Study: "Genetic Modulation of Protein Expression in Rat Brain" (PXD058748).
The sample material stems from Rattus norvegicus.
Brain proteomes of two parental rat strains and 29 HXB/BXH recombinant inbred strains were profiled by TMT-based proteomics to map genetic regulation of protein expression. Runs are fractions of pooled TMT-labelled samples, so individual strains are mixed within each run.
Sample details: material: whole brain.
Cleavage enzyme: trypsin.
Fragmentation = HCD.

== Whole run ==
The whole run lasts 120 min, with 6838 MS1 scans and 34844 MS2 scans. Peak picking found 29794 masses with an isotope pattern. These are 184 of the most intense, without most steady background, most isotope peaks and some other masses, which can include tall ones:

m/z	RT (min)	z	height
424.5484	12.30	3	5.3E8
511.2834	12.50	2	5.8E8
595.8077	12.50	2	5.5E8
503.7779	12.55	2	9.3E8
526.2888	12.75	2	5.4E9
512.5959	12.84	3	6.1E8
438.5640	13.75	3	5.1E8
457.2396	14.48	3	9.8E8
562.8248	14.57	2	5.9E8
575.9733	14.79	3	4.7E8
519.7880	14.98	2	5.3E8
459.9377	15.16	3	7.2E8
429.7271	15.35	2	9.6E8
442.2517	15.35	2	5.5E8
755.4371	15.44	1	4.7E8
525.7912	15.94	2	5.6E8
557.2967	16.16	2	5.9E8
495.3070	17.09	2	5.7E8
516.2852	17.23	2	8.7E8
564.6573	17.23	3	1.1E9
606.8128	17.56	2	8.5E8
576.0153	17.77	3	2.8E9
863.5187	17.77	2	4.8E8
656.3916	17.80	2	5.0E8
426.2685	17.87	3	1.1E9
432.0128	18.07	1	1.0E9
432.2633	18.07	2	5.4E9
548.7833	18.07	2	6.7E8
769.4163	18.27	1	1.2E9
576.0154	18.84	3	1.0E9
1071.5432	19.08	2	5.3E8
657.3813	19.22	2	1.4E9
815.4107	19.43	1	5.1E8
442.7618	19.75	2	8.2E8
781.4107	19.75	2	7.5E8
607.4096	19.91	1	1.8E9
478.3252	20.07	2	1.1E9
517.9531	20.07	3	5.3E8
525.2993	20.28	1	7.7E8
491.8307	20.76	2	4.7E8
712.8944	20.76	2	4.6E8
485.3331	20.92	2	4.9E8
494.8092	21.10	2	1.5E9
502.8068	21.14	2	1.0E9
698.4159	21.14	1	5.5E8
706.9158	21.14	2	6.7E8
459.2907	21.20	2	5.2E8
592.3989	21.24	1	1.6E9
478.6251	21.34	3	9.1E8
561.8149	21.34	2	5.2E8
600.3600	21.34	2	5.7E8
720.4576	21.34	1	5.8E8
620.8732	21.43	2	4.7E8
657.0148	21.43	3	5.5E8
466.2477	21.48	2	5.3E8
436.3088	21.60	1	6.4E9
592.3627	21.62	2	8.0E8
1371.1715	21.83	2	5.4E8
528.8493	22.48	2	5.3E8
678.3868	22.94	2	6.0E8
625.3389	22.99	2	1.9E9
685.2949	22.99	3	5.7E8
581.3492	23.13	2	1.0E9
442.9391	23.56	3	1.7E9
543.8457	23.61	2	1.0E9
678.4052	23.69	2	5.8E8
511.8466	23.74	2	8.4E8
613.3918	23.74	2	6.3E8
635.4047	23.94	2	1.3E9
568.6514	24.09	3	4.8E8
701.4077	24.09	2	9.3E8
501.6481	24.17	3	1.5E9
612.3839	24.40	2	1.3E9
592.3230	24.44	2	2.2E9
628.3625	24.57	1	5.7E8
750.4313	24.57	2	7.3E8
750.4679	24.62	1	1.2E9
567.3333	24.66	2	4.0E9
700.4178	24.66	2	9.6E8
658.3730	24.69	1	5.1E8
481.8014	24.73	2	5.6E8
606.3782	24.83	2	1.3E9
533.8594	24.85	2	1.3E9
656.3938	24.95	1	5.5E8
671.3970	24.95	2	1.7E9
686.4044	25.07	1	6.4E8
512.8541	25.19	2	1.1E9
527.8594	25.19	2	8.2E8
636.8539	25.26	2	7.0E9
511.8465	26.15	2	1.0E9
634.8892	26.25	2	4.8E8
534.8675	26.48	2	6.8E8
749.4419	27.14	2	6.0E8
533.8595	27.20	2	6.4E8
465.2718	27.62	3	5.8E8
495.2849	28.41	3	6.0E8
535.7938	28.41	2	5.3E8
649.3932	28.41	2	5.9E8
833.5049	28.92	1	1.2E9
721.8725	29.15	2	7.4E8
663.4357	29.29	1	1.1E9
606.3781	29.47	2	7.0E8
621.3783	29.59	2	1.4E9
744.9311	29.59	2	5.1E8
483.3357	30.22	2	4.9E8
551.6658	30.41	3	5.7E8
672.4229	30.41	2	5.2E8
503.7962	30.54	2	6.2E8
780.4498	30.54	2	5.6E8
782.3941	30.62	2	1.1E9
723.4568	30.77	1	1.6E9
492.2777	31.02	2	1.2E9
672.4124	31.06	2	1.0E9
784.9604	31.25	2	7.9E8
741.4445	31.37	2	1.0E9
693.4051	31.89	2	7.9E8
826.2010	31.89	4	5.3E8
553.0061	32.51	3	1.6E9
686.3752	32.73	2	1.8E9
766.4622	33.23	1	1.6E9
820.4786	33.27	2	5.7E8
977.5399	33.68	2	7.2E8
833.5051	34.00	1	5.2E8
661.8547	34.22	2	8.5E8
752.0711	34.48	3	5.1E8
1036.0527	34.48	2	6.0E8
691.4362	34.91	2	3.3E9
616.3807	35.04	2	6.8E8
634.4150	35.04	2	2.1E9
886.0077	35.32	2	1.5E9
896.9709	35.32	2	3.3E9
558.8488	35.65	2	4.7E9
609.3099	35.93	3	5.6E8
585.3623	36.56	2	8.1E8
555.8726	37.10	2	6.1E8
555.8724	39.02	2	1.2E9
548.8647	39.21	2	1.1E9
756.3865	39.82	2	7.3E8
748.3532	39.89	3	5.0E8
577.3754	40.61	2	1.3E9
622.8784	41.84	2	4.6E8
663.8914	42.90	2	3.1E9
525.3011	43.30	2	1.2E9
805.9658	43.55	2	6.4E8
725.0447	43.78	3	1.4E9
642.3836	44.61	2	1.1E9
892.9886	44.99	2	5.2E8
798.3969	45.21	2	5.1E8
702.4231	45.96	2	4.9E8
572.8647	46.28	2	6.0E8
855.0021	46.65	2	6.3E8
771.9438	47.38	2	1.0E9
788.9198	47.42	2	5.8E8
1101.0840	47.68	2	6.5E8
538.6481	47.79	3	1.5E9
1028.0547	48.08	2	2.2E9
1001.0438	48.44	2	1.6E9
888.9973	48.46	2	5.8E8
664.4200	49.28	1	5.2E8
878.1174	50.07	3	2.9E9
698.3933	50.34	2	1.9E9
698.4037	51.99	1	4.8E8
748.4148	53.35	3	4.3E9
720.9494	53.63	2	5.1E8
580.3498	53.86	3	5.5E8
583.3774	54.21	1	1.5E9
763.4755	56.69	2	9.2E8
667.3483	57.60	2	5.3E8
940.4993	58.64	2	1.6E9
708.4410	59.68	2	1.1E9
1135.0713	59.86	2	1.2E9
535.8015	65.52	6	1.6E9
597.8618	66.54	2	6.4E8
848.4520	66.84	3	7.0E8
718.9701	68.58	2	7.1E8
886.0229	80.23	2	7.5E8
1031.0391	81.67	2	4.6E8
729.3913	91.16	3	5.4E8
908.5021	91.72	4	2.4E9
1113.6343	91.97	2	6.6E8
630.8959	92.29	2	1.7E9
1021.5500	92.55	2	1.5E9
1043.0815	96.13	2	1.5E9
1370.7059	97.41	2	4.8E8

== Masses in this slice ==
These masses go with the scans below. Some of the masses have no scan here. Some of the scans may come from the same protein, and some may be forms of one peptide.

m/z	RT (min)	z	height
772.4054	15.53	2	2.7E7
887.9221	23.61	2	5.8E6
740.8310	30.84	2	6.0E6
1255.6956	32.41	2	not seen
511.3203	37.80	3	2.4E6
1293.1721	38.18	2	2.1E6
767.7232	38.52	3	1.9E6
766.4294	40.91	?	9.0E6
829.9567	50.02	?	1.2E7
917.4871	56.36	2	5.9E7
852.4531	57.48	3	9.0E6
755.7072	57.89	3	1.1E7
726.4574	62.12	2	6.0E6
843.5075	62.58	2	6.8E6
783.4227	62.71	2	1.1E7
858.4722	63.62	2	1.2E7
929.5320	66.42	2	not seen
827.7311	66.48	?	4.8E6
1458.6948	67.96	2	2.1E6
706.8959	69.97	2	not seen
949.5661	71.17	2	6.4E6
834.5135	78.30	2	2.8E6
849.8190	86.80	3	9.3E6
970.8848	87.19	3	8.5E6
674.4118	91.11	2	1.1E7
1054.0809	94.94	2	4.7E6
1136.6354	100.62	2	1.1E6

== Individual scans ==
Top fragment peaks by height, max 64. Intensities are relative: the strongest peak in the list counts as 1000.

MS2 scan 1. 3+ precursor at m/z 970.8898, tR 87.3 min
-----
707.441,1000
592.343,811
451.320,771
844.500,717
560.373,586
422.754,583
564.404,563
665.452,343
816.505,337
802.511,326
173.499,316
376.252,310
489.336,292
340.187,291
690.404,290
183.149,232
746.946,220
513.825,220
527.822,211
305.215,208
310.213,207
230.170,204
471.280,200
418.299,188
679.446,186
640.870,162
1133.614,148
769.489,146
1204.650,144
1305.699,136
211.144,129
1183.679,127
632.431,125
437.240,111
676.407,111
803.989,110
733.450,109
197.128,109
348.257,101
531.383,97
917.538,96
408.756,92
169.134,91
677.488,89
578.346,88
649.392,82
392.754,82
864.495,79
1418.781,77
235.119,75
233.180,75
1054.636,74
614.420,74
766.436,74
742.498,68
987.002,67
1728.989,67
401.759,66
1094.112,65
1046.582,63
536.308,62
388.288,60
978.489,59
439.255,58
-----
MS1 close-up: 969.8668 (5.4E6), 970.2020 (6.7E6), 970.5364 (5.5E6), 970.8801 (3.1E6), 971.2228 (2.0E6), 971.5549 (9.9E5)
Annotated peaks:
| m/z | ion |
|---|---|
| 169.134 | int. PV-CO |
| 183.149 | int. PI-CO |
| 197.128 | int. PV |
| 211.144 | int. PI |
| 235.119 | int. HP |
| 305.215 | cleaved tag |
| 310.213 | int. PVL |
| 340.187 | int. PIE |
| 348.257 | a1 |
| 376.252 | b1 |
| 392.754 | y4-H2O^2 |
| 401.759 | y4^2 |
| 422.754 | b5^2 |
| 437.240 | int. PIEP |
| 439.255 | int. IEPV |
| 451.320 | y1 |
| 471.280 | b6^2 |
| 489.336 | b2 |
| 527.822 | b7^2 |
| 536.308 | int. PIEPV |
| 560.373 | b3 |
| 564.404 | y2 |
| 592.343 | b8^2 |
| 640.870 | b9^2 |
| 649.392 | int. PIEPVL |
| 665.452 | y3 |
| 679.446 | a4 |
| 690.404 | b10^2 |
| 707.441 | b4 |
| 746.946 | b11^2 |
| 766.436 | y11^2 |
| 802.511 | y4 |
| 816.505 | a5 |
| 844.500 | b5 |
| 864.495 | y13^2 |
| 917.538 | y5 |
| 1046.582 | y6 |
| 1054.636 | b7 |
| 1094.112 | y17-NH3^2 |
| 1133.614 | y7 |
| 1183.679 | b8 |
| 1204.650 | y8 |
| 1305.699 | y9 |
| 1418.781 | y10 |
Peptide: [+304.2071]-ALAFHPIEPVLITASEDHTLK[+304.2071]
Certainty: 99%
From: Striatin (Strn, P70483)

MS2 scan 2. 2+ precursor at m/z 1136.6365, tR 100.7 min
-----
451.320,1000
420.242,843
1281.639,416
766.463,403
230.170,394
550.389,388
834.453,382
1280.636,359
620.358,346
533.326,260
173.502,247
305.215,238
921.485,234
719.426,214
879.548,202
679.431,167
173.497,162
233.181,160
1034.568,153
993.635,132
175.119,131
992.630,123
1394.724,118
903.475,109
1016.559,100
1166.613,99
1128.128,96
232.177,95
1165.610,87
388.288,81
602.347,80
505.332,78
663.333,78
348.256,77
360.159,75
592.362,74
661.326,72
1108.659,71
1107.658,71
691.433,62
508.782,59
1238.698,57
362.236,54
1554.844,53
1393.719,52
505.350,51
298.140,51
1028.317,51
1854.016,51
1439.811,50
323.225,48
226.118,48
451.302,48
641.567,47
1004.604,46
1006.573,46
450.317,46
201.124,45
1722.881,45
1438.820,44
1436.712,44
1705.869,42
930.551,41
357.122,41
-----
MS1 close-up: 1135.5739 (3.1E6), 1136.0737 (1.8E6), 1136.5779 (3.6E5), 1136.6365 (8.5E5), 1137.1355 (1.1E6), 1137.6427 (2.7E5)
Annotated peaks:
| m/z | ion |
|---|---|
| 201.124 | int. LS |
| 305.215 | cleaved tag |
| 360.159 | int. LMD |
| 420.242 | b1 |
| 451.320 | y1 |
| 505.332 | a2 |
| 533.326 | b2 |
| 550.389 | y2 |
| 592.362 | a3 |
| 602.347 | b3-H2O |
| 620.358 | b3 |
| 679.431 | y3 |
| 691.433 | a4 |
| 719.426 | b4 |
| 766.463 | y4 |
| 834.453 | b5 |
| 879.548 | y5 |
| 903.475 | b6-H2O |
| 921.485 | b6 |
| 992.630 | y6 |
| 993.635 | y6 M+1 |
| 1006.573 | a7 |
| 1016.559 | b7-H2O |
| 1034.568 | b7 |
| 1107.658 | y7 |
| 1108.659 | y7 M+1 |
| 1128.128 | parent-NH3^2 |
| 1165.610 | b8 |
| 1166.613 | b8 M+1 |
| 1238.698 | y8 |
| 1280.636 | b9 |
| 1281.639 | b9 M+1 |
| 1393.719 | b10 |
| 1438.820 | y10 |
| 1439.811 | y10 M+1 |
| 1722.881 | b13 |
Peptide: [+304.2071]-DLSVDSLMDILSEVK[+304.2071]
Certainty: 99%
From: Ubiquitin-like modifier activating enzyme 6 (Uba6, A0ABK0LTY5)

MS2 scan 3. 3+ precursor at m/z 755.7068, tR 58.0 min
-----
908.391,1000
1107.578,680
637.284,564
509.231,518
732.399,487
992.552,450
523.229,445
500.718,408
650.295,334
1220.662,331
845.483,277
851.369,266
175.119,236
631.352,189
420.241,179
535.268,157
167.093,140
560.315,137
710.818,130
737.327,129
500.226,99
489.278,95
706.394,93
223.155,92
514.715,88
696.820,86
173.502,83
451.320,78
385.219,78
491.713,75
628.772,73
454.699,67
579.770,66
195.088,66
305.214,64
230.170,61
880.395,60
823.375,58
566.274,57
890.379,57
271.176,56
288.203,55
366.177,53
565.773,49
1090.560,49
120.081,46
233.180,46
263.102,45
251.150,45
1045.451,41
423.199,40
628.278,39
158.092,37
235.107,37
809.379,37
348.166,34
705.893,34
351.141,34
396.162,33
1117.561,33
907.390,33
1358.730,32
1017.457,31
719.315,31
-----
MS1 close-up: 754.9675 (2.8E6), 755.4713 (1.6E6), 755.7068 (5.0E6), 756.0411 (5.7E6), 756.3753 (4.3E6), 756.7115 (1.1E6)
Annotated peaks:
| m/z | ion |
|---|---|
| 120.081 | immonium F |
| 158.092 | y1-NH3 |
| 167.093 | int. GH-CO |
| 175.119 | y1 |
| 195.088 | int. GH |
| 223.155 | int. HI-CO |
| 235.107 | int. DF-CO |
| 251.150 | int. HI |
| 263.102 | int. DF |
| 271.176 | y2-NH3 |
| 288.203 | y2 |
| 305.214 | cleaved tag |
| 366.177 | int. HID |
| 385.219 | y3-NH3 |
| 396.162 | int. SNGH |
| 420.241 | b1 |
| 423.199 | int. GHID |
| 489.278 | y4 |
| 514.715 | b7-NH3^2 |
| 523.229 | b7^2 |
| 535.268 | b2 |
| 560.315 | y5 |
| 579.770 | b8^2 |
| 628.278 | b9-H2O^2 |
| 628.772 | b9-NH3^2 |
| 631.352 | y6 |
| 637.284 | b9^2 |
| 650.295 | b3 |
| 710.818 | b10^2 |
| 719.315 | b4-H2O |
| 732.399 | y7 |
| 737.327 | b4 |
| 823.375 | a5 |
| 845.483 | y8 |
| 851.369 | b5 |
| 880.395 | a6 |
| 890.379 | b6-H2O |
| 908.391 | b6 |
| 992.552 | y9 |
| 1017.457 | a7 |
| 1045.451 | b7 |
| 1090.560 | y10-NH3 |
| 1107.578 | y10 |
| 1220.662 | y11 |
Peptide: [+304.2071]-DDDSNGHIDFITAASNLR
Certainty: 99%
From: Ubiquitin-like modifier activating enzyme 6 (Uba6, A0ABK0LTY5)

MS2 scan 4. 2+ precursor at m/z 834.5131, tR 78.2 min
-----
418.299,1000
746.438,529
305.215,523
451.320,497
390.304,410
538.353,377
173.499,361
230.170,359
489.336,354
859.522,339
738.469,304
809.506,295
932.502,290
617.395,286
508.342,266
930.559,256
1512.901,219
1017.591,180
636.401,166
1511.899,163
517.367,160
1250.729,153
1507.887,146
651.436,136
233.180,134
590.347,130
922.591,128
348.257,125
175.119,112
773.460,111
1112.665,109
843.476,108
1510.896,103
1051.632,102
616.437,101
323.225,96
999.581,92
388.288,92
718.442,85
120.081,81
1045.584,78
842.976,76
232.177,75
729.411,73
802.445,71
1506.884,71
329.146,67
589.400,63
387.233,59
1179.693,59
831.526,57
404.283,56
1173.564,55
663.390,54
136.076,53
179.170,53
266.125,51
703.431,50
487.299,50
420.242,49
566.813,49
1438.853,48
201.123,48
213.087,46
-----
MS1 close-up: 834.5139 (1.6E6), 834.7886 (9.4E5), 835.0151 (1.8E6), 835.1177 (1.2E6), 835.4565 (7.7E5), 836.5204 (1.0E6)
Annotated peaks:
| m/z | ion |
|---|---|
| 201.123 | int. SL |
| 305.215 | cleaved tag |
| 329.146 | int. AQE |
| 390.304 | a1 |
| 418.299 | b1 |
| 451.320 | y1 |
| 489.336 | b2 |
| 538.353 | y2 |
| 589.400 | a3 |
| 590.347 | y8^2 |
| 617.395 | b3 |
| 651.436 | y3 |
| 718.442 | a4 |
| 729.411 | b4-NH3 |
| 738.469 | y4 |
| 746.438 | b4 |
| 809.506 | y5 |
| 831.526 | a5 |
| 859.522 | b5 |
| 922.591 | y6 |
| 930.559 | b6 |
| 999.581 | b7-H2O |
| 1017.591 | b7 |
| 1051.632 | y7 |
| 1112.665 | b8-H2O |
| 1179.693 | y8 |
| 1250.729 | y9 |
Peptide: [+304.2071]-IAQEIASLSK[+304.2071]
Certainty: 99%
From: RalA-binding protein 1 (Ralbp1, Q62796)
Another precursor seems to contribute: [+304.2071]-LGDLGGDISSVTFYHQGK[+304.2071], charge 3, m/z 834.79; its peaks: y2 508.342, y3 636.401, b4 703.431, y4 773.460, b7 932.502, b8 1045.584

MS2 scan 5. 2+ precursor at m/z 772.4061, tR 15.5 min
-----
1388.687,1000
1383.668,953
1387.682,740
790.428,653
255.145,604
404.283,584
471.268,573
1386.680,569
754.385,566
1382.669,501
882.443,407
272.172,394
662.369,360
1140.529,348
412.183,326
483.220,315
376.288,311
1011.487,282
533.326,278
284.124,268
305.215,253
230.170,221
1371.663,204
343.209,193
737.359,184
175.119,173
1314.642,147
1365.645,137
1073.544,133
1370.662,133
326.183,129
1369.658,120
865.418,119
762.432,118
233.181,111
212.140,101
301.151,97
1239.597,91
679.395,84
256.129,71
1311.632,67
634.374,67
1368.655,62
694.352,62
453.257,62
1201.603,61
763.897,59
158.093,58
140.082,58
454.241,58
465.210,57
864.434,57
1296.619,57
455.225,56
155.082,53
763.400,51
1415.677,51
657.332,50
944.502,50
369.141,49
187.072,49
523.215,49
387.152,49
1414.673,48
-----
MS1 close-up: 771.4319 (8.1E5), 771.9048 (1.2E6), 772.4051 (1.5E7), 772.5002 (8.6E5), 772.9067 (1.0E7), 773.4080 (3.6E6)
Annotated peaks:
| m/z | ion |
|---|---|
| 155.082 | int. PG |
| 158.093 | y1-NH3 |
| 175.119 | y1 |
| 187.072 | int. GE |
| 255.145 | y2-NH3 |
| 272.172 | y2 |
| 284.124 | int. PGE |
| 305.215 | cleaved tag |
| 326.183 | y3-NH3 |
| 343.209 | y3 |
| 369.141 | int. EEQ-H2O |
| 376.288 | a1 |
| 387.152 | int. EEQ |
| 404.283 | b1 |
| 412.183 | int. EQPG |
| 453.257 | y4-H2O |
| 454.241 | y4-NH3 |
| 471.268 | y4 |
| 483.220 | int. PGEQA |
| 533.326 | b2 |
| 634.374 | a3 |
| 657.332 | y6 |
| 662.369 | b3 |
| 737.359 | y7-NH3 |
| 754.385 | y7 |
| 762.432 | a4 |
| 763.400 | parent-H2O^2 |
| 763.897 | parent-NH3^2 |
| 790.428 | b4 |
| 864.434 | y8-H2O |
| 865.418 | y8-NH3 |
| 882.443 | y8 |
| 944.502 | b6 |
| 1011.487 | y9 |
| 1073.544 | b7 |
| 1140.529 | y10 |
| 1201.603 | b8 |
Peptide: [+304.2071]-VEEQPGEQAPR
Certainty: 99%
From: Hepatoma-derived growth factor-related protein 2 (Hdgfl2, Q925G1)

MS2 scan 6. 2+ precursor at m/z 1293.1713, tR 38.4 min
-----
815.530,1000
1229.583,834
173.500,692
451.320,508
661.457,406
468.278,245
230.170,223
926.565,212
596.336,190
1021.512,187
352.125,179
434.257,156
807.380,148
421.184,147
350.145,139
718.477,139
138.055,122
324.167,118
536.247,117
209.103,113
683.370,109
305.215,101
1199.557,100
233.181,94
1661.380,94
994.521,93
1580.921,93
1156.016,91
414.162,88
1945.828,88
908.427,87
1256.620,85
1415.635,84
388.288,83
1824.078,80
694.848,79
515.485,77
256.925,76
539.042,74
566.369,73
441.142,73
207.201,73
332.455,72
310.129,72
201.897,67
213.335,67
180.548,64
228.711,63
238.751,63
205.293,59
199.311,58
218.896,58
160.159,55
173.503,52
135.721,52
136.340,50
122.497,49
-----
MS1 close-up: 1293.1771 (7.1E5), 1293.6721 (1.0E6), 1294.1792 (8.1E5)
Annotated peaks:
| m/z | ion |
|---|---|
| 305.215 | cleaved tag |
| 451.320 | y1 |
| 468.278 | b1 |
| 596.336 | b2 |
| 661.457 | y3 |
| 683.370 | b3 |
| 718.477 | y4 |
| 815.530 | y5 |
| 926.565 | y6-NH3 |
| 1199.557 | b8 |
| 1415.635 | b10 |
Peptide: [+304.2071]-YQSQSGEDESLNQPGPIK[+304.2071]
Certainty: 98%
From: Peroxisomal ATPase PEX1 (Pex1, D3ZZB2)

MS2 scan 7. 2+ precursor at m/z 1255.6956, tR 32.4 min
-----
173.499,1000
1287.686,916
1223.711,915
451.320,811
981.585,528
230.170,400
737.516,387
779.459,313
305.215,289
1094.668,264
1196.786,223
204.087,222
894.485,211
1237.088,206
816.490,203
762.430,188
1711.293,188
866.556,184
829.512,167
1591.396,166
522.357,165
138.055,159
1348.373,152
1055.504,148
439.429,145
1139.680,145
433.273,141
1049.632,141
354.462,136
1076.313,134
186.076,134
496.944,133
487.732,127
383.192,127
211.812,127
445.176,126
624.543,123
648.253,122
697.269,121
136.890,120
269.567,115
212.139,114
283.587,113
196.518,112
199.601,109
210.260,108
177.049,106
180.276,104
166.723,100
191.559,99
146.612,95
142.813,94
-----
Annotated peaks:
| m/z | ion |
|---|---|
| 305.215 | cleaved tag |
| 451.320 | y1 |
| 522.357 | y2 |
| 737.516 | b1 |
| 762.430 | y4-NH3 |
| 779.459 | y4 |
| 866.556 | b2 |
| 894.485 | y5 |
| 981.585 | b3 |
| 1094.668 | b4 |
| 1223.711 | b5 |
| 1287.686 | y9 |
Peptide: [+304.2071]-K[+304.2071]EDLEPPAQDQEAK[+304.2071]
Certainty: 99%
From: Gamma-synuclein (Sncg, Q63544)

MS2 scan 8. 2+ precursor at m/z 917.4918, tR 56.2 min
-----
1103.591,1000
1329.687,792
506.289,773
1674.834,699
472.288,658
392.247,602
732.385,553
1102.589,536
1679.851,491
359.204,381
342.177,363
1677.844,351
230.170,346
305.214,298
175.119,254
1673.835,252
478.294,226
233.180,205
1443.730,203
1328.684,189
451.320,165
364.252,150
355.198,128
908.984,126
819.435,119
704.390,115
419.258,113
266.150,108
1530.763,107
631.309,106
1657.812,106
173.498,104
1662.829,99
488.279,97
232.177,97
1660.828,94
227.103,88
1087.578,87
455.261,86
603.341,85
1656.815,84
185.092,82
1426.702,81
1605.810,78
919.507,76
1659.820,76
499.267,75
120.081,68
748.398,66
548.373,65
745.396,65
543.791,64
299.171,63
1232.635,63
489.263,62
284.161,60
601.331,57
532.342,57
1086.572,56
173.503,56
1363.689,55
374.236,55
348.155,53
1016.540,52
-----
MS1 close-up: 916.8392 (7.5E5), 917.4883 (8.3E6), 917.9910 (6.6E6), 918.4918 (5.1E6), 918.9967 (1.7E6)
Annotated peaks:
| m/z | ion |
|---|---|
| 120.081 | immonium F |
| 175.119 | y1 |
| 185.092 | int. PS |
| 227.103 | int. PE |
| 266.150 | int. PSV-H2O |
| 284.161 | int. PSV |
| 305.214 | cleaved tag |
| 342.177 | y3-NH3 |
| 348.155 | int. AFE |
| 355.198 | int. PSVA |
| 359.204 | y3 |
| 364.252 | a1 |
| 392.247 | b1 |
| 455.261 | y4-NH3 |
| 472.288 | y4 |
| 478.294 | a2 |
| 488.279 | b2-H2O |
| 489.263 | b2-NH3 |
| 506.289 | b2 |
| 601.331 | y5 |
| 603.341 | b3 |
| 631.309 | int. PSVAFE |
| 704.390 | a4 |
| 732.385 | b4 |
| 748.398 | y6 |
| 819.435 | y7 |
| 1086.572 | b8 |
| 1102.589 | y10 |
| 1328.684 | y12 |
Peptide: [+304.2071]-SNPEPSVAFELPSR
Certainty: 90%
From: Myelin-associated glycoprotein (Mag, P07722)

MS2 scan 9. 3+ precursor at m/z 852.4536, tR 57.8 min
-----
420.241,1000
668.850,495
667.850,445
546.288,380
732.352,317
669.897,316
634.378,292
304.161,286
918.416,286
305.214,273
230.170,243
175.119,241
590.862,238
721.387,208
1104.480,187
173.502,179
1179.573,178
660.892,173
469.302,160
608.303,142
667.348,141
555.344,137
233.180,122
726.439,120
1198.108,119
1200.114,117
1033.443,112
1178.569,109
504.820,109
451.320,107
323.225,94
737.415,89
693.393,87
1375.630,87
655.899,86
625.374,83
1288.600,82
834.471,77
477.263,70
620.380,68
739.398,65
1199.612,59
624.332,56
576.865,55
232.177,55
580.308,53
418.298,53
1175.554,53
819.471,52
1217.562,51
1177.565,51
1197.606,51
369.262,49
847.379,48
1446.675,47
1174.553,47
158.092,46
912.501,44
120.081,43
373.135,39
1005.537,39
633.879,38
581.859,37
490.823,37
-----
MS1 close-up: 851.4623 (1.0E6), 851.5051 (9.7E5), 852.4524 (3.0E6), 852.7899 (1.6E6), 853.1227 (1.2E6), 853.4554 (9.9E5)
Annotated peaks:
| m/z | ion |
|---|---|
| 158.092 | y1-NH3 |
| 175.119 | y1 |
| 304.161 | y2 |
| 305.214 | cleaved tag |
| 369.262 | b1^2 |
| 373.135 | int. ADAD |
| 469.302 | b3^2 |
| 504.820 | b4^2 |
| 546.288 | y4 |
| 555.344 | b5^2 |
| 581.859 | b6-H2O^2 |
| 590.862 | b6^2 |
| 625.374 | b7-H2O^2 |
| 634.378 | b7^2 |
| 660.892 | b8-H2O^2 |
| 669.897 | b8^2 |
| 726.439 | b9^2 |
| 732.352 | y6 |
| 819.471 | b11^2 |
| 847.379 | y7 |
| 912.501 | b13^2 |
| 918.416 | y8 |
| 1005.537 | b15^2 |
| 1033.443 | y9 |
| 1104.480 | y10 |
| 1217.562 | y11 |
| 1288.600 | y12 |
| 1375.630 | y13 |
| 1446.675 | y14 |
Peptide: [+304.2071]-K[+304.2071]AEATASALADADADLEER
Certainty: 99%
From: Charged multivesicular body protein 2A (Chmp2a, A0A8I5ZY10)

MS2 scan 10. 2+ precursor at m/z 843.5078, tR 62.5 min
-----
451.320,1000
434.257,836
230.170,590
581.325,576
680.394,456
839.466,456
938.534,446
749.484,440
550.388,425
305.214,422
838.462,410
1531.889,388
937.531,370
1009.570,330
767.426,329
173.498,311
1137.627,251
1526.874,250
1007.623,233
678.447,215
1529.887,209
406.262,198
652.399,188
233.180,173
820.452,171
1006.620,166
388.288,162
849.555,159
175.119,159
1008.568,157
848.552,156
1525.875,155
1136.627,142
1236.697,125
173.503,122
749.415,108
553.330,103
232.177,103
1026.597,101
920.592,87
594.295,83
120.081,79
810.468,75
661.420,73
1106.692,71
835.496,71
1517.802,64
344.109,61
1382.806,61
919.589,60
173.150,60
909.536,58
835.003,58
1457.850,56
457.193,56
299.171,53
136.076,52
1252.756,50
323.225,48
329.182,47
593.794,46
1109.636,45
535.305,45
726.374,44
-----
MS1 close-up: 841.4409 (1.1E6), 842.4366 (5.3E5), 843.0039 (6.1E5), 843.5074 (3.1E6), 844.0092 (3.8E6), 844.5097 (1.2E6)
Annotated peaks:
| m/z | ion |
|---|---|
| 120.081 | immonium F |
| 299.171 | int. VAQ |
| 305.214 | cleaved tag |
| 329.182 | int. SAVA |
| 406.262 | a1 |
| 434.257 | b1 |
| 451.320 | y1 |
| 550.388 | y2 |
| 553.330 | a2 |
| 581.325 | b2 |
| 652.399 | a3 |
| 661.420 | y3-NH3 |
| 678.447 | y3 |
| 680.394 | b3 |
| 749.415 | b4-H2O |
| 749.484 | y4 |
| 767.426 | b4 |
| 810.468 | a5 |
| 820.452 | b5-H2O |
| 838.462 | b5 |
| 848.552 | y5 |
| 849.555 | y5 M+1 |
| 909.536 | a6 |
| 919.589 | y6 |
| 937.531 | b6 |
| 1006.620 | y7 |
| 1008.568 | b7 |
| 1136.627 | b8 |
| 1252.756 | y9 |
Peptide: [+304.2071]-EFVSAVAQVK[+304.2071]
Certainty: 99%
From: FRY like transcription coactivator (Fryl, D3ZQY4)

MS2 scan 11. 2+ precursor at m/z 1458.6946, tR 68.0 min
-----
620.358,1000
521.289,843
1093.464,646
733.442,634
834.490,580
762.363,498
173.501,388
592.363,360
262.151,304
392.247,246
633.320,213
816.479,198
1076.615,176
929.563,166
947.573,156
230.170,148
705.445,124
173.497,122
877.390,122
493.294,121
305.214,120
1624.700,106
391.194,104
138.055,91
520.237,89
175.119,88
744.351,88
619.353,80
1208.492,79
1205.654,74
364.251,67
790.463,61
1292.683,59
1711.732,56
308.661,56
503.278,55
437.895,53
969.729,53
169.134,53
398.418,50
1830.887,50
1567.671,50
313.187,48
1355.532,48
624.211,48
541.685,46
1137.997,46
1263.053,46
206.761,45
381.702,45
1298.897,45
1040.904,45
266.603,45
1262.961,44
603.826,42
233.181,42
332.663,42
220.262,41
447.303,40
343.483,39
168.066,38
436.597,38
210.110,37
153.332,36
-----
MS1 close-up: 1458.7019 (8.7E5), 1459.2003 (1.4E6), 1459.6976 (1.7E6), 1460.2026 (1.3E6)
Annotated peaks:
| m/z | ion |
|---|---|
| 175.119 | y1 |
| 262.151 | y2 |
| 305.214 | cleaved tag |
| 364.251 | a1 |
| 391.194 | y3 |
| 392.247 | b1 |
| 493.294 | a2 |
| 503.278 | b2-H2O |
| 520.237 | y4 |
| 521.289 | b2 |
| 592.363 | a3 |
| 620.358 | b3 |
| 633.320 | y5 |
| 705.445 | a4 |
| 733.442 | b4 |
| 744.351 | y6-H2O |
| 762.363 | y6 |
| 816.479 | b5-H2O |
| 834.490 | b5 |
| 877.390 | y7 |
| 929.563 | b6-H2O |
| 947.573 | b6 |
| 1076.615 | b7 |
| 1093.464 | y9 |
| 1205.654 | b8 |
| 1208.492 | y10 |
| 1292.683 | b9 |
| 1567.671 | y13 |
| 1624.700 | y14 |
| 1711.732 | y15 |
Peptide: [+304.2071]-SEVITIEESGPVYDSEDELEESR
Certainty: 99%
From: CRACD like (Cracdl, A0A8I6AQQ3)

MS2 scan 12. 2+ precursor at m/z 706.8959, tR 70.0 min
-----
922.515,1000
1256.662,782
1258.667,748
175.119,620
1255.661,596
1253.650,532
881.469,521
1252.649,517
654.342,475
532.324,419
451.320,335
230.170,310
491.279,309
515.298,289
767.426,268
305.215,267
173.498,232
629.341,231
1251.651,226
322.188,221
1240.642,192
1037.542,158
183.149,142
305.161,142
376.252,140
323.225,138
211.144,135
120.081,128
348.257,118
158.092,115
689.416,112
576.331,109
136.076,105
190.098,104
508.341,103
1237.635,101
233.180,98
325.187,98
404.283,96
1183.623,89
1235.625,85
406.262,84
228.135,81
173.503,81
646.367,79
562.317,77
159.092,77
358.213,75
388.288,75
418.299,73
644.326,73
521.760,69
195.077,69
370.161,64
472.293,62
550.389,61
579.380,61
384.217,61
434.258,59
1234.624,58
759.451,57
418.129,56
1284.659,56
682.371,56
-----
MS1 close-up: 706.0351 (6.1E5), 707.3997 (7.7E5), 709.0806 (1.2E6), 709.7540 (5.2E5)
Annotated peaks:
| m/z | ion |
|---|---|
| 120.081 | immonium F |
| 136.076 | immonium Y |
| 158.092 | y1-NH3 |
| 175.119 | y1 |
| 183.149 | int. PL-CO |
| 211.144 | int. PL |
| 228.135 | int. LN |
| 305.161 | y2-NH3 |
| 305.215 | cleaved tag |
| 322.188 | y2 |
| 325.187 | int. LNP |
| 348.257 | a1 |
| 358.213 | int. PLF |
| 376.252 | b1 |
| 491.279 | b2 |
| 515.298 | y4-NH3 |
| 532.324 | y4 |
| 629.341 | y5-NH3 |
| 646.367 | y5 |
| 654.342 | b3 |
| 759.451 | y6 |
| 767.426 | b4 |
| 881.469 | b5 |
| 922.515 | y7 |
| 1037.542 | y8 |
Peptide: [+304.2071]-ADYLNPLFR
Certainty: 99%
From: Myotubularin related protein 7 (Mtmr7, A0A8I6GGY0)

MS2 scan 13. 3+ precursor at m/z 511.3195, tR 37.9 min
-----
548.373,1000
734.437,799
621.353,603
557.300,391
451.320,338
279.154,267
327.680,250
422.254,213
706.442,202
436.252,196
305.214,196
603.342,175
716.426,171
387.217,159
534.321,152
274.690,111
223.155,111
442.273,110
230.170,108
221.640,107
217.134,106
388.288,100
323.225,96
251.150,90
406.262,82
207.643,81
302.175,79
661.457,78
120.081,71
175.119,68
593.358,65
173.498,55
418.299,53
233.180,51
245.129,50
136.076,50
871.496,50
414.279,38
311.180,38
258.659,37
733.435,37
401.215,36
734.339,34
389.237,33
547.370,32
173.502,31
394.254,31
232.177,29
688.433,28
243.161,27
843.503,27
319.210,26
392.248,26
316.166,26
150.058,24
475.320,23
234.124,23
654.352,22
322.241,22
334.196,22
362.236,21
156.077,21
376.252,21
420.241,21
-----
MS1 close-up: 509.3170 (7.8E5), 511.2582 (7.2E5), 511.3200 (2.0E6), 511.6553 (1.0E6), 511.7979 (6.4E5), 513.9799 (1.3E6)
Annotated peaks:
| m/z | ion |
|---|---|
| 223.155 | int. LH-CO |
| 251.150 | int. LH |
| 274.690 | y2^2 |
| 305.214 | cleaved tag |
| 406.262 | b1 |
| 436.252 | b5^2 |
| 451.320 | y1 |
| 534.321 | b2 |
| 548.373 | y2 |
| 593.358 | a3 |
| 603.342 | b3-H2O |
| 621.353 | b3 |
| 661.457 | y3 |
| 706.442 | a4 |
| 716.426 | b4-H2O |
| 734.437 | b4 |
| 843.503 | a5 |
| 871.496 | b5 |
Peptide: [+304.2071]-TQSLHLPK[+304.2071]
Certainty: 99%
From: Threonine synthase-like 2 (Thnsl2, Q5M7T9)

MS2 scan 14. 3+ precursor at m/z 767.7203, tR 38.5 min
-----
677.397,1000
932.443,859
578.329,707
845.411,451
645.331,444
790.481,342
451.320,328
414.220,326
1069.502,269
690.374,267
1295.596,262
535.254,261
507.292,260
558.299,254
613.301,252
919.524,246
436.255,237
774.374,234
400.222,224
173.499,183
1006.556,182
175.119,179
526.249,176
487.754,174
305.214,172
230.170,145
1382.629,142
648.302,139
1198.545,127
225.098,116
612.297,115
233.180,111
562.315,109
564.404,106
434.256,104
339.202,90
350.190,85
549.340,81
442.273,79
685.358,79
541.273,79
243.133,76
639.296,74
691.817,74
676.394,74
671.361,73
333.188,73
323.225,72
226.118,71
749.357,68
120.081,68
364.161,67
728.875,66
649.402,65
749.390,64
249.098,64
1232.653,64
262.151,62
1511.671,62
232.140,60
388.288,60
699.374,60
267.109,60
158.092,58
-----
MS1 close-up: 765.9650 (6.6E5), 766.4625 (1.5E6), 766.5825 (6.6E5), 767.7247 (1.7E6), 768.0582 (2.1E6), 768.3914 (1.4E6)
Annotated peaks:
| m/z | ion |
|---|---|
| 158.092 | y1-NH3 |
| 175.119 | y1 |
| 225.098 | int. HS |
| 226.118 | int. PQ |
| 243.133 | int. LE |
| 249.098 | int. EH-H2O |
| 262.151 | y2 |
| 267.109 | int. EH |
| 305.214 | cleaved tag |
| 333.188 | y3 |
| 364.161 | int. PEH |
| 436.255 | b1 |
| 507.292 | b2 |
| 526.249 | y10-H2O^2 |
| 535.254 | y10^2 |
| 541.273 | y5-NH3 |
| 558.299 | y5 |
| 578.329 | b3 |
| 639.296 | y12-H2O^2 |
| 645.331 | y6 |
| 648.302 | y12^2 |
| 649.402 | a4 |
| 677.397 | b4 |
| 685.358 | b10^2 |
| 691.817 | y13^2 |
| 728.875 | b11^2 |
| 774.374 | y7 |
| 790.481 | b5 |
| 845.411 | y8 |
| 919.524 | b6 |
| 932.443 | y9 |
| 1006.556 | b7 |
| 1069.502 | y10 |
| 1198.545 | y11 |
| 1232.653 | b9 |
| 1295.596 | y12 |
| 1382.629 | y13 |
| 1511.671 | y14 |
Peptide: [+304.2071]-MAAVLESPEHSAESPQASR
Certainty: 99%
From: Pancreatic progenitor cell differentiation and proliferation factor (Ppdpf, Q5PR01)

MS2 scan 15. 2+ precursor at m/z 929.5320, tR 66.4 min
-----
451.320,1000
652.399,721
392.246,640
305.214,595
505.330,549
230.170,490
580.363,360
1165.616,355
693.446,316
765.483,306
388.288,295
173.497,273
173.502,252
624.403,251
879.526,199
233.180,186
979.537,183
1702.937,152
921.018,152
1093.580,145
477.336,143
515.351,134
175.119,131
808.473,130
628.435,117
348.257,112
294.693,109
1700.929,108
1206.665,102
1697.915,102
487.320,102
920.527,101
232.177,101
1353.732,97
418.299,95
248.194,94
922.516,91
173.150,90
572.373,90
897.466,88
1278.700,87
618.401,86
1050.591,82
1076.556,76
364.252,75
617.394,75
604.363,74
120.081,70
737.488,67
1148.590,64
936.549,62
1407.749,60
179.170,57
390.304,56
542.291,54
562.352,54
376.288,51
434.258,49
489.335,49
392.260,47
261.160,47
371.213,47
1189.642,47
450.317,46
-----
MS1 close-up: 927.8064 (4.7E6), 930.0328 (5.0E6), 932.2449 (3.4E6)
Annotated peaks:
| m/z | ion |
|---|---|
| 120.081 | immonium F |
| 261.160 | int. LF |
| 305.214 | cleaved tag |
| 364.252 | a1 |
| 392.246 | b1 |
| 451.320 | y1 |
| 477.336 | a2 |
| 487.320 | b2-H2O |
| 505.330 | b2 |
| 562.352 | y2-H2O |
| 580.363 | y2 |
| 624.403 | a3 |
| 652.399 | b3 |
| 693.446 | y3 |
| 737.488 | a4 |
| 765.483 | b4 |
| 808.473 | y4 |
| 879.526 | b5 |
| 920.527 | parent-H2O^2 |
| 921.018 | parent-NH3^2 |
| 922.516 | y5 |
| 936.549 | b6 |
| 979.537 | y6 |
| 1050.591 | b7 |
| 1076.556 | y7-NH3 |
| 1093.580 | y7 |
| 1148.590 | b8-NH3 |
| 1165.616 | b8 |
| 1189.642 | y8-NH3 |
| 1206.665 | y8 |
| 1278.700 | b9 |
| 1353.732 | y9 |
| 1407.749 | b10 |
Peptide: [+304.2071]-SLFLNGNDIEK[+304.2071]
Certainty: 99%
From: SLIT and NTRK-like family, member 3 (Slitrk3, D4A062)

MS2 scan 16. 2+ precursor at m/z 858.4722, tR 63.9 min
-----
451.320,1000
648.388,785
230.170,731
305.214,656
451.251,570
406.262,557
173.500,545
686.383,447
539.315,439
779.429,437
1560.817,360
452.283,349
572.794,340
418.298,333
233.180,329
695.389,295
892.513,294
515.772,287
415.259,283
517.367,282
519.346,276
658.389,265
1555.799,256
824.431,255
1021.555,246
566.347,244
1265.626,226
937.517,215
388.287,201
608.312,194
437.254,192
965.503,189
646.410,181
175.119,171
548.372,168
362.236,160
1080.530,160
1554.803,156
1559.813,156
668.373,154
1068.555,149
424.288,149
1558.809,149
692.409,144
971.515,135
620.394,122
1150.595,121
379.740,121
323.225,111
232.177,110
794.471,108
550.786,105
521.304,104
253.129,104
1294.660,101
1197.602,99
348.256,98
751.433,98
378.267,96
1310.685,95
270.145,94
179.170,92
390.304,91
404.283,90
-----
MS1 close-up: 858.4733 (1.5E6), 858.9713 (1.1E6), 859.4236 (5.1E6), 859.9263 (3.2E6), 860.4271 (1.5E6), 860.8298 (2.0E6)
Annotated peaks:
| m/z | ion |
|---|---|
| 305.214 | cleaved tag |
| 378.267 | a1 |
| 406.262 | b1 |
| 451.320 | y1 |
| 519.346 | b2 |
| 566.347 | y2 |
| 620.394 | a3 |
| 648.388 | b3 |
| 695.389 | y3 |
| 751.433 | a4 |
| 779.429 | b4 |
| 824.431 | y4 |
| 892.513 | b5 |
| 937.517 | y5 |
| 1021.555 | b6 |
| 1068.555 | y6 |
| 1150.595 | b7 |
| 1197.602 | y7 |
| 1265.626 | b8 |
| 1310.685 | y8 |
Peptide: [+304.2071]-TLEMLEEDK[+304.2071]
Certainty: 99%
From: Pleckstrin homology domain-containing family D member 1 (Plekhd1, B1WBU8)

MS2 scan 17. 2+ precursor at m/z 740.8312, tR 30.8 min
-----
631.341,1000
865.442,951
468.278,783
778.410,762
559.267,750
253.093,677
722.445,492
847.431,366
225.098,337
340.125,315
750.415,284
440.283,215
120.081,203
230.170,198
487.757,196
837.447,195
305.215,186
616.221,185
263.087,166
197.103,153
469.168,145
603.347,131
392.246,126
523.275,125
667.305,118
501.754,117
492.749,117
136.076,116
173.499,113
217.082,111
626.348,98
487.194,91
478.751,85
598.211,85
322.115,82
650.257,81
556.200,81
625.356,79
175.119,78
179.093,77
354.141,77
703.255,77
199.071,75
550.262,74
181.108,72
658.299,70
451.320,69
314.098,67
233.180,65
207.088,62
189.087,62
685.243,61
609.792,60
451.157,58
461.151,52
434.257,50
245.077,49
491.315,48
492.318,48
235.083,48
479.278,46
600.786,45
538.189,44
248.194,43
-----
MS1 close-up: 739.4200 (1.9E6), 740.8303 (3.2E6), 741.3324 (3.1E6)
Annotated peaks:
| m/z | ion |
|---|---|
| 120.081 | immonium F |
| 136.076 | immonium Y |
| 189.087 | int. DT-CO |
| 197.103 | int. SH-CO |
| 199.071 | int. DT-H2O |
| 207.088 | int. SH-H2O |
| 217.082 | int. DT |
| 225.098 | int. SH |
| 245.077 | y2-H2O |
| 253.093 | int. HD |
| 263.087 | y2 |
| 305.215 | cleaved tag |
| 322.115 | int. SHD-H2O |
| 340.125 | int. SHD |
| 354.141 | int. HDT |
| 440.283 | a1 |
| 461.151 | y4-H2O |
| 468.278 | b1 |
| 469.168 | int. HDTD |
| 487.194 | int. FSHD |
| 492.749 | b5-H2O^2 |
| 501.754 | b5^2 |
| 550.262 | b6-H2O^2 |
| 559.267 | b6^2 |
| 598.211 | y5-H2O |
| 600.786 | b7-H2O^2 |
| 603.347 | a2 |
| 609.792 | b7^2 |
| 616.221 | y5 |
| 631.341 | b2 |
| 658.299 | b8-H2O^2 |
| 667.305 | b8^2 |
| 685.243 | y6-H2O |
| 703.255 | y6 |
| 750.415 | a3 |
| 778.410 | b3 |
| 837.447 | a4 |
| 847.431 | b4-H2O |
| 865.442 | b4 |
Peptide: [+304.2071]-YYFSHDTDE
Certainty: 99%
From: Ubiquitin-like modifier activating enzyme 6 (Uba6, A0ABK0LTY5)

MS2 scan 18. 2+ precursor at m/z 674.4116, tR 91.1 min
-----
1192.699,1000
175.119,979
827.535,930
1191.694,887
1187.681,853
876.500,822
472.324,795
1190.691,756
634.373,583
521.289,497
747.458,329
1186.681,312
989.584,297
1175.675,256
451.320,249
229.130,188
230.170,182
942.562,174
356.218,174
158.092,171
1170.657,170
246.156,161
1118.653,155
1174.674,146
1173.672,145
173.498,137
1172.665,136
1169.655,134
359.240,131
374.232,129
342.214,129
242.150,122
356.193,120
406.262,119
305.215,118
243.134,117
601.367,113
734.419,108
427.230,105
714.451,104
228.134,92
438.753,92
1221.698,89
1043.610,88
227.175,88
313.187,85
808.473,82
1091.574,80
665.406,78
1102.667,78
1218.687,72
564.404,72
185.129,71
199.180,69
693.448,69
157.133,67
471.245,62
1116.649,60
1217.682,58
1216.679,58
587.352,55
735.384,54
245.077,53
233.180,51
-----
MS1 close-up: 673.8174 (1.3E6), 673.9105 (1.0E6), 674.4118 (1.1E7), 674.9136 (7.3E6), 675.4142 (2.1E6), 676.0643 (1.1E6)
Annotated peaks:
| m/z | ion |
|---|---|
| 157.133 | int. LA-CO |
| 158.092 | y1-NH3 |
| 175.119 | y1 |
| 185.129 | int. LA |
| 199.180 | int. LI-CO |
| 227.175 | int. LI |
| 229.130 | y2-NH3 |
| 243.134 | int. IE |
| 246.156 | y2 |
| 305.215 | cleaved tag |
| 342.214 | y3-NH3 |
| 356.218 | int. LIE |
| 359.240 | y3 |
| 406.262 | b1 |
| 471.245 | int. DLIE |
| 472.324 | y4 |
| 521.289 | b2 |
| 601.367 | y5 |
| 634.373 | b3 |
| 665.406 | parent-H2O^2 |
| 714.451 | y6 |
| 747.458 | b4 |
| 827.535 | y7 |
| 876.500 | b5 |
| 942.562 | y8 |
| 989.584 | b6 |
| 1102.667 | b7 |
Peptide: [+304.2071]-TDLIELLAR
Certainty: 99%
From: FRY like transcription coactivator (Fryl, D3ZQY4)

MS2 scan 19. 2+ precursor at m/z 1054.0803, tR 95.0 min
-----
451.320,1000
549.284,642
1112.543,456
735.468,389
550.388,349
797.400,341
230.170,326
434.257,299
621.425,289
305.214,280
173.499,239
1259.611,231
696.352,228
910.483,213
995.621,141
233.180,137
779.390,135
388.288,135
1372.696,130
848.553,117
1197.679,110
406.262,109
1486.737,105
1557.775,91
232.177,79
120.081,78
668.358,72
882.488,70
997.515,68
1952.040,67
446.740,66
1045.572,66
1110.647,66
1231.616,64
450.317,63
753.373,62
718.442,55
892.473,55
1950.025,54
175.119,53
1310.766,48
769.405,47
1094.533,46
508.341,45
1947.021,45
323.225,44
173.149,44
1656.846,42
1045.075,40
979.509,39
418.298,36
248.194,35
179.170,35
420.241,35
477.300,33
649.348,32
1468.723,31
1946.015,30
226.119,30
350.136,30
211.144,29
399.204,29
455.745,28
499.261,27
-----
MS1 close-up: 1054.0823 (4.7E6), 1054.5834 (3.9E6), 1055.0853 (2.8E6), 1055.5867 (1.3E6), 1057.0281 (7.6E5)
Annotated peaks:
| m/z | ion |
|---|---|
| 120.081 | immonium F |
| 305.214 | cleaved tag |
| 350.136 | int. SDF |
| 406.262 | a1 |
| 434.257 | b1 |
| 451.320 | y1 |
| 549.284 | b2 |
| 550.388 | y2 |
| 621.425 | y3 |
| 668.358 | a3 |
| 696.352 | b3 |
| 718.442 | y4-NH3 |
| 735.468 | y4 |
| 769.405 | a4 |
| 779.390 | b4-H2O |
| 797.400 | b4 |
| 848.553 | y5 |
| 882.488 | a5 |
| 892.473 | b5-H2O |
| 910.483 | b5 |
| 979.509 | b6-H2O |
| 995.621 | y6 |
| 997.515 | b6 |
| 1045.075 | parent-H2O^2 |
| 1045.572 | parent-NH3^2 |
| 1094.533 | b7-H2O |
| 1110.647 | y7 |
| 1112.543 | b7 |
| 1197.679 | y8 |
| 1231.616 | a8 |
| 1259.611 | b8 |
| 1310.766 | y9 |
| 1372.696 | b9 |
| 1468.723 | b10-H2O |
| 1486.737 | b10 |
| 1557.775 | b11 |
| 1656.846 | b12 |
Peptide: [+304.2071]-EDFTLSDFINAVK[+304.2071]
Certainty: 99%
From: Ubiquitin-like modifier activating enzyme 6 (Uba6, A0ABK0LTY5)

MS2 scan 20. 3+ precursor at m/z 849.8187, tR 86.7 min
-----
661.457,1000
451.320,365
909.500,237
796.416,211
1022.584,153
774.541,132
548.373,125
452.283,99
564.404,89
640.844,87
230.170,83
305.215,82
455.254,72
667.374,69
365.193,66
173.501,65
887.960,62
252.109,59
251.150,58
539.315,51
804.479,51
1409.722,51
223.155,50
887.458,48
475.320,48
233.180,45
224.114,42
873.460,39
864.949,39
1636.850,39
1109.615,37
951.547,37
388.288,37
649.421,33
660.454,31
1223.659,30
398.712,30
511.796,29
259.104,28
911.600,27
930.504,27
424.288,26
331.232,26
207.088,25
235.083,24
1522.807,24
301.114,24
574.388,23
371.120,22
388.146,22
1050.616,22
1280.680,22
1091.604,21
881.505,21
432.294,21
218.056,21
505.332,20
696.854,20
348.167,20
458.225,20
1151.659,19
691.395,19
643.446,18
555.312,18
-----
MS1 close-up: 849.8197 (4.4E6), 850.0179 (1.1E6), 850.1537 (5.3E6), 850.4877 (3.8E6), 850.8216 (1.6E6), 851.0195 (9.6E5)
Annotated peaks:
| m/z | ion |
|---|---|
| 223.155 | int. HL-CO |
| 224.114 | int. NH-CO |
| 251.150 | int. HL |
| 252.109 | int. NH |
| 259.104 | int. SNG |
| 301.114 | int. NGE |
| 305.215 | cleaved tag |
| 331.232 | y3^2 |
| 365.193 | int. LNH |
| 388.146 | int. SNGE |
| 424.288 | a1 |
| 451.320 | y1 |
| 452.283 | b1 |
| 458.225 | int. SQEL |
| 539.315 | b2 |
| 564.404 | y2 |
| 643.446 | y3-H2O |
| 661.457 | y3 |
| 667.374 | b3 |
| 774.541 | y4 |
| 796.416 | b4 |
| 881.505 | a5 |
| 887.458 | b13^2 |
| 887.960 | b13^2 M+1 |
| 909.500 | b5 |
| 911.600 | y5 |
| 1022.584 | b6 |
| 1091.604 | b7-H2O |
| 1109.615 | b7 |
| 1223.659 | b8 |
| 1280.680 | b9 |
| 1409.722 | b10 |
| 1522.807 | b11 |
| 1636.850 | b12 |
Peptide: [+304.2071]-FSQELLSNGELNHLPLK[+304.2071]
Certainty: 99%
From: Nucleolar transcription factor 1 (Ubtf, P25977)

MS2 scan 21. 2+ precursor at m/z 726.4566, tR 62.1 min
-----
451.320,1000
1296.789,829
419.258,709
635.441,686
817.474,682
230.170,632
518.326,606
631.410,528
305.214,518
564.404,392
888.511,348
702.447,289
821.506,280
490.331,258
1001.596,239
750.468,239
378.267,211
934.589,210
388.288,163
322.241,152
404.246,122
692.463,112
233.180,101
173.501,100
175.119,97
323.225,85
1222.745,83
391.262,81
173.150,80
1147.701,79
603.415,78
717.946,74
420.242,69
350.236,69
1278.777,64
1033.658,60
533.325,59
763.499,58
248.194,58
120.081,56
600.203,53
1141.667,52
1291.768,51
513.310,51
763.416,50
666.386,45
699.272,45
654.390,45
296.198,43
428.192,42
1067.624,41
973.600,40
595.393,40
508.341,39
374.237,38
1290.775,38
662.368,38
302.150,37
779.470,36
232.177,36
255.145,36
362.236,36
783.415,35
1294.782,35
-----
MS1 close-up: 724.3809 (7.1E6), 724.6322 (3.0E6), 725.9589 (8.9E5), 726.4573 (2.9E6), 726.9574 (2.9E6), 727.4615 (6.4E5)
Annotated peaks:
| m/z | ion |
|---|---|
| 305.214 | cleaved tag |
| 391.262 | a1 |
| 419.258 | b1 |
| 451.320 | y1 |
| 490.331 | a2 |
| 518.326 | b2 |
| 564.404 | y2 |
| 603.415 | a3 |
| 631.410 | b3 |
| 635.441 | y3 |
| 702.447 | b4 |
| 717.946 | parent-NH3^2 |
| 750.468 | y4 |
| 817.474 | b5 |
| 821.506 | y5 |
| 888.511 | b6 |
| 934.589 | y6 |
| 973.600 | a7 |
| 1001.596 | b7 |
| 1033.658 | y7 |
Peptide: [+304.2071]-NVLADALK[+304.2071]
Certainty: 99%
From: Small ribosomal subunit protein uS8 (Rps15a, P62246)

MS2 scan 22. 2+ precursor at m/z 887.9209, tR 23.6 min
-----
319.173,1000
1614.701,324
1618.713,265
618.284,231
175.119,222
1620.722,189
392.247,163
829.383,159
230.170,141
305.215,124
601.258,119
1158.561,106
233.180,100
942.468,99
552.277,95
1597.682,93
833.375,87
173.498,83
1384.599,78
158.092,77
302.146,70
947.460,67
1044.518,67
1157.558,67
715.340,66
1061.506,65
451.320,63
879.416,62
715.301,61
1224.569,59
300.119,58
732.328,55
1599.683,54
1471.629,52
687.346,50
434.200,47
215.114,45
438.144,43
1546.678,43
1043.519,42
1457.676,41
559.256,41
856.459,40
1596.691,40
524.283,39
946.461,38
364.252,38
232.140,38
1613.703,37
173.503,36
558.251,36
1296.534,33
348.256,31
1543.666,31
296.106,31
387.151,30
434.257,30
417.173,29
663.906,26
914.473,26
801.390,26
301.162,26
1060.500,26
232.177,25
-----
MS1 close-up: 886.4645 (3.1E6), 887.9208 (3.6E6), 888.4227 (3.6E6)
Annotated peaks:
| m/z | ion |
|---|---|
| 158.092 | y1-NH3 |
| 175.119 | y1 |
| 215.114 | y2-NH3 |
| 232.140 | y2 |
| 300.119 | int. PSD |
| 301.162 | y3-H2O |
| 302.146 | y3-NH3 |
| 305.215 | cleaved tag |
| 319.173 | y3 |
| 364.252 | a1 |
| 387.151 | int. PSDS |
| 392.247 | b1 |
| 417.173 | y4-NH3 |
| 434.200 | y4 |
| 438.144 | int. C[+57.0215]YN |
| 524.283 | a2 |
| 552.277 | b2 |
| 601.258 | y6-NH3 |
| 618.284 | y6 |
| 687.346 | a3 |
| 715.301 | y7-NH3 |
| 715.340 | b3 |
| 732.328 | y7 |
| 801.390 | a4 |
| 829.383 | b4 |
| 833.375 | y8 |
| 879.416 | parent-NH3^2 |
| 914.473 | a5 |
| 942.468 | b5 |
| 946.461 | y9 |
| 1043.519 | b6 |
| 1060.500 | y10 |
| 1157.558 | b7 |
Peptide: [+304.2071]-SC[+57.0215]YNLTNPSDSGR
Certainty: 99%
From: Tetratricopeptide repeat protein 7B (Ttc7b, A0A8I6A7F1)

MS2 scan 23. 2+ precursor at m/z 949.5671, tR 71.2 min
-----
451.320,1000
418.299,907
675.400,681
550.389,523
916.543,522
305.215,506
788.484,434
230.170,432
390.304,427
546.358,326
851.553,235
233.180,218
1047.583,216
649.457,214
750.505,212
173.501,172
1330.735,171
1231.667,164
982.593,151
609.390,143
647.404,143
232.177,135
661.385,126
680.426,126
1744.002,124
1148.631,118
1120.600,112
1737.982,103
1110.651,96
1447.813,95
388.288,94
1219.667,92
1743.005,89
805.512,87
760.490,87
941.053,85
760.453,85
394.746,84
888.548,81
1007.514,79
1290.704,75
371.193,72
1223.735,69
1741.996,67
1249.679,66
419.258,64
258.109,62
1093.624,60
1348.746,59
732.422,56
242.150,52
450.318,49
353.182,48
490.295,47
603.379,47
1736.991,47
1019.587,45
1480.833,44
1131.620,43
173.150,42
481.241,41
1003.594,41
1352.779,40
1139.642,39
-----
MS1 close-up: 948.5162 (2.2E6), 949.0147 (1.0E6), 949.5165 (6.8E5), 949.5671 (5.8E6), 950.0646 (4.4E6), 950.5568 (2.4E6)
Annotated peaks:
| m/z | ion |
|---|---|
| 242.150 | int. LQ |
| 258.109 | int. QE |
| 305.215 | cleaved tag |
| 353.182 | int. QEL-H2O |
| 371.193 | int. QEL |
| 390.304 | a1 |
| 418.299 | b1 |
| 451.320 | y1 |
| 546.358 | b2 |
| 550.389 | y2 |
| 647.404 | a3 |
| 649.457 | y3 |
| 675.400 | b3 |
| 750.505 | y4 |
| 760.490 | a4 |
| 788.484 | b4 |
| 851.553 | y5 |
| 888.548 | a5 |
| 916.543 | b5 |
| 941.053 | parent-NH3^2 |
| 982.593 | y6 |
| 1019.587 | a6 |
| 1047.583 | b6 |
| 1093.624 | y7-NH3 |
| 1110.651 | y7 |
| 1148.631 | b7 |
| 1223.735 | y8 |
| 1231.667 | b8-H2O |
| 1249.679 | b8 |
| 1330.735 | b9-H2O |
| 1348.746 | b9 |
| 1352.779 | y9 |
| 1447.813 | b10 |
| 1480.833 | y10 |
Peptide: [+304.2071]-IQELQMTTVVK[+304.2071]
Certainty: 99%
From: Threonine synthase-like 2 (Thnsl2, Q5M7T9)
Another precursor seems to contribute: [+304.2071]-LGGEVSC[+57.0215]LVAGTK[+304.2071], charge 2, m/z 950.05; its peaks: y3 609.390, b4 661.385, y4 680.426, b5 760.453, b7 1007.514, b8 1120.600, y8 1139.642, b9 1219.667, b10 1290.704

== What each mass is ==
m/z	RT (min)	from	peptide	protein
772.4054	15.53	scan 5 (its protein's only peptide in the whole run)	[+304.2071]-VEEQPGEQAPR	Hdgfl2 (rests on one peptide)
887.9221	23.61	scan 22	[+304.2071]-SC[+57.0215]YNLTNPSDSGR	Ttc7b
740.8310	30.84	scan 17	[+304.2071]-YYFSHDTDE	Uba6
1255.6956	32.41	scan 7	[+304.2071]-K[+304.2071]EDLEPPAQDQEAK[+304.2071]	Sncg
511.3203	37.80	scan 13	[+304.2071]-TQSLHLPK[+304.2071]	Thnsl2
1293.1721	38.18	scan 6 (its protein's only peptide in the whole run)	[+304.2071]-YQSQSGEDESLNQPGPIK[+304.2071]	Pex1 (rests on one peptide)
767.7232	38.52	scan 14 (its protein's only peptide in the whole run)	[+304.2071]-MAAVLESPEHSAESPQASR	Ppdpf (rests on one peptide)
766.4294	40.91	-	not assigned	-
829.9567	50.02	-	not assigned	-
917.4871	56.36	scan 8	[+304.2071]-SNPEPSVAFELPSR	Mag
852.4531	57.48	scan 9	[+304.2071]-K[+304.2071]AEATASALADADADLEER	Chmp2a
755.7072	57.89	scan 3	[+304.2071]-DDDSNGHIDFITAASNLR	Uba6
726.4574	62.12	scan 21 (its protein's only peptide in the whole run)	[+304.2071]-NVLADALK[+304.2071]	Rps15a (rests on one peptide)
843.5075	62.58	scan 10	[+304.2071]-EFVSAVAQVK[+304.2071]	Fryl
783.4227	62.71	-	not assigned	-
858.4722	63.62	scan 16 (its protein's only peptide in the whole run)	[+304.2071]-TLEMLEEDK[+304.2071]	Plekhd1 (rests on one peptide)
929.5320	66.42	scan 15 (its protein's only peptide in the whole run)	[+304.2071]-SLFLNGNDIEK[+304.2071]	Slitrk3 (rests on one peptide)
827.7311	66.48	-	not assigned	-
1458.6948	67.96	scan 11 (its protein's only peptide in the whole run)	[+304.2071]-SEVITIEESGPVYDSEDELEESR	Cracdl (rests on one peptide)
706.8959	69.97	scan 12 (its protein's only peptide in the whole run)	[+304.2071]-ADYLNPLFR	Mtmr7 (rests on one peptide)
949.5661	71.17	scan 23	[+304.2071]-IQELQMTTVVK[+304.2071]	Thnsl2
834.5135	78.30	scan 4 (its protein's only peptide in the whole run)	[+304.2071]-IAQEIASLSK[+304.2071]	Ralbp1 (rests on one peptide)
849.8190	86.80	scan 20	[+304.2071]-FSQELLSNGELNHLPLK[+304.2071]	Ubtf
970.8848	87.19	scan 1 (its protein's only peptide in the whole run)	[+304.2071]-ALAFHPIEPVLITASEDHTLK[+304.2071]	Strn (rests on one peptide)
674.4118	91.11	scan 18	[+304.2071]-TDLIELLAR	Fryl
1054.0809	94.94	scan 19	[+304.2071]-EDFTLSDFINAVK[+304.2071]	Uba6
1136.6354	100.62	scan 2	[+304.2071]-DLSVDSLMDILSEVK[+304.2071]	Uba6

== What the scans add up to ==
- Scans 2, 3, 17 and 19: 4 peptides of Ubiquitin-like modifier activating enzyme 6 (Uba6, A0ABK0LTY5). These scans cover residues 1041-1055, 1116-1133, 1228-1240 and 1309-1317 of its 1317 residues.
- Scans 10 and 18: 2 peptides of FRY like transcription coactivator (Fryl, D3ZQY4). These scans cover residues 688-696 and 3021-3030 of its 3118 residues.
- Scans 13 and 23: 2 peptides of Threonine synthase-like 2 (Thnsl2, Q5M7T9). These scans cover residues 173-183 and 347-354 of its 485 residues.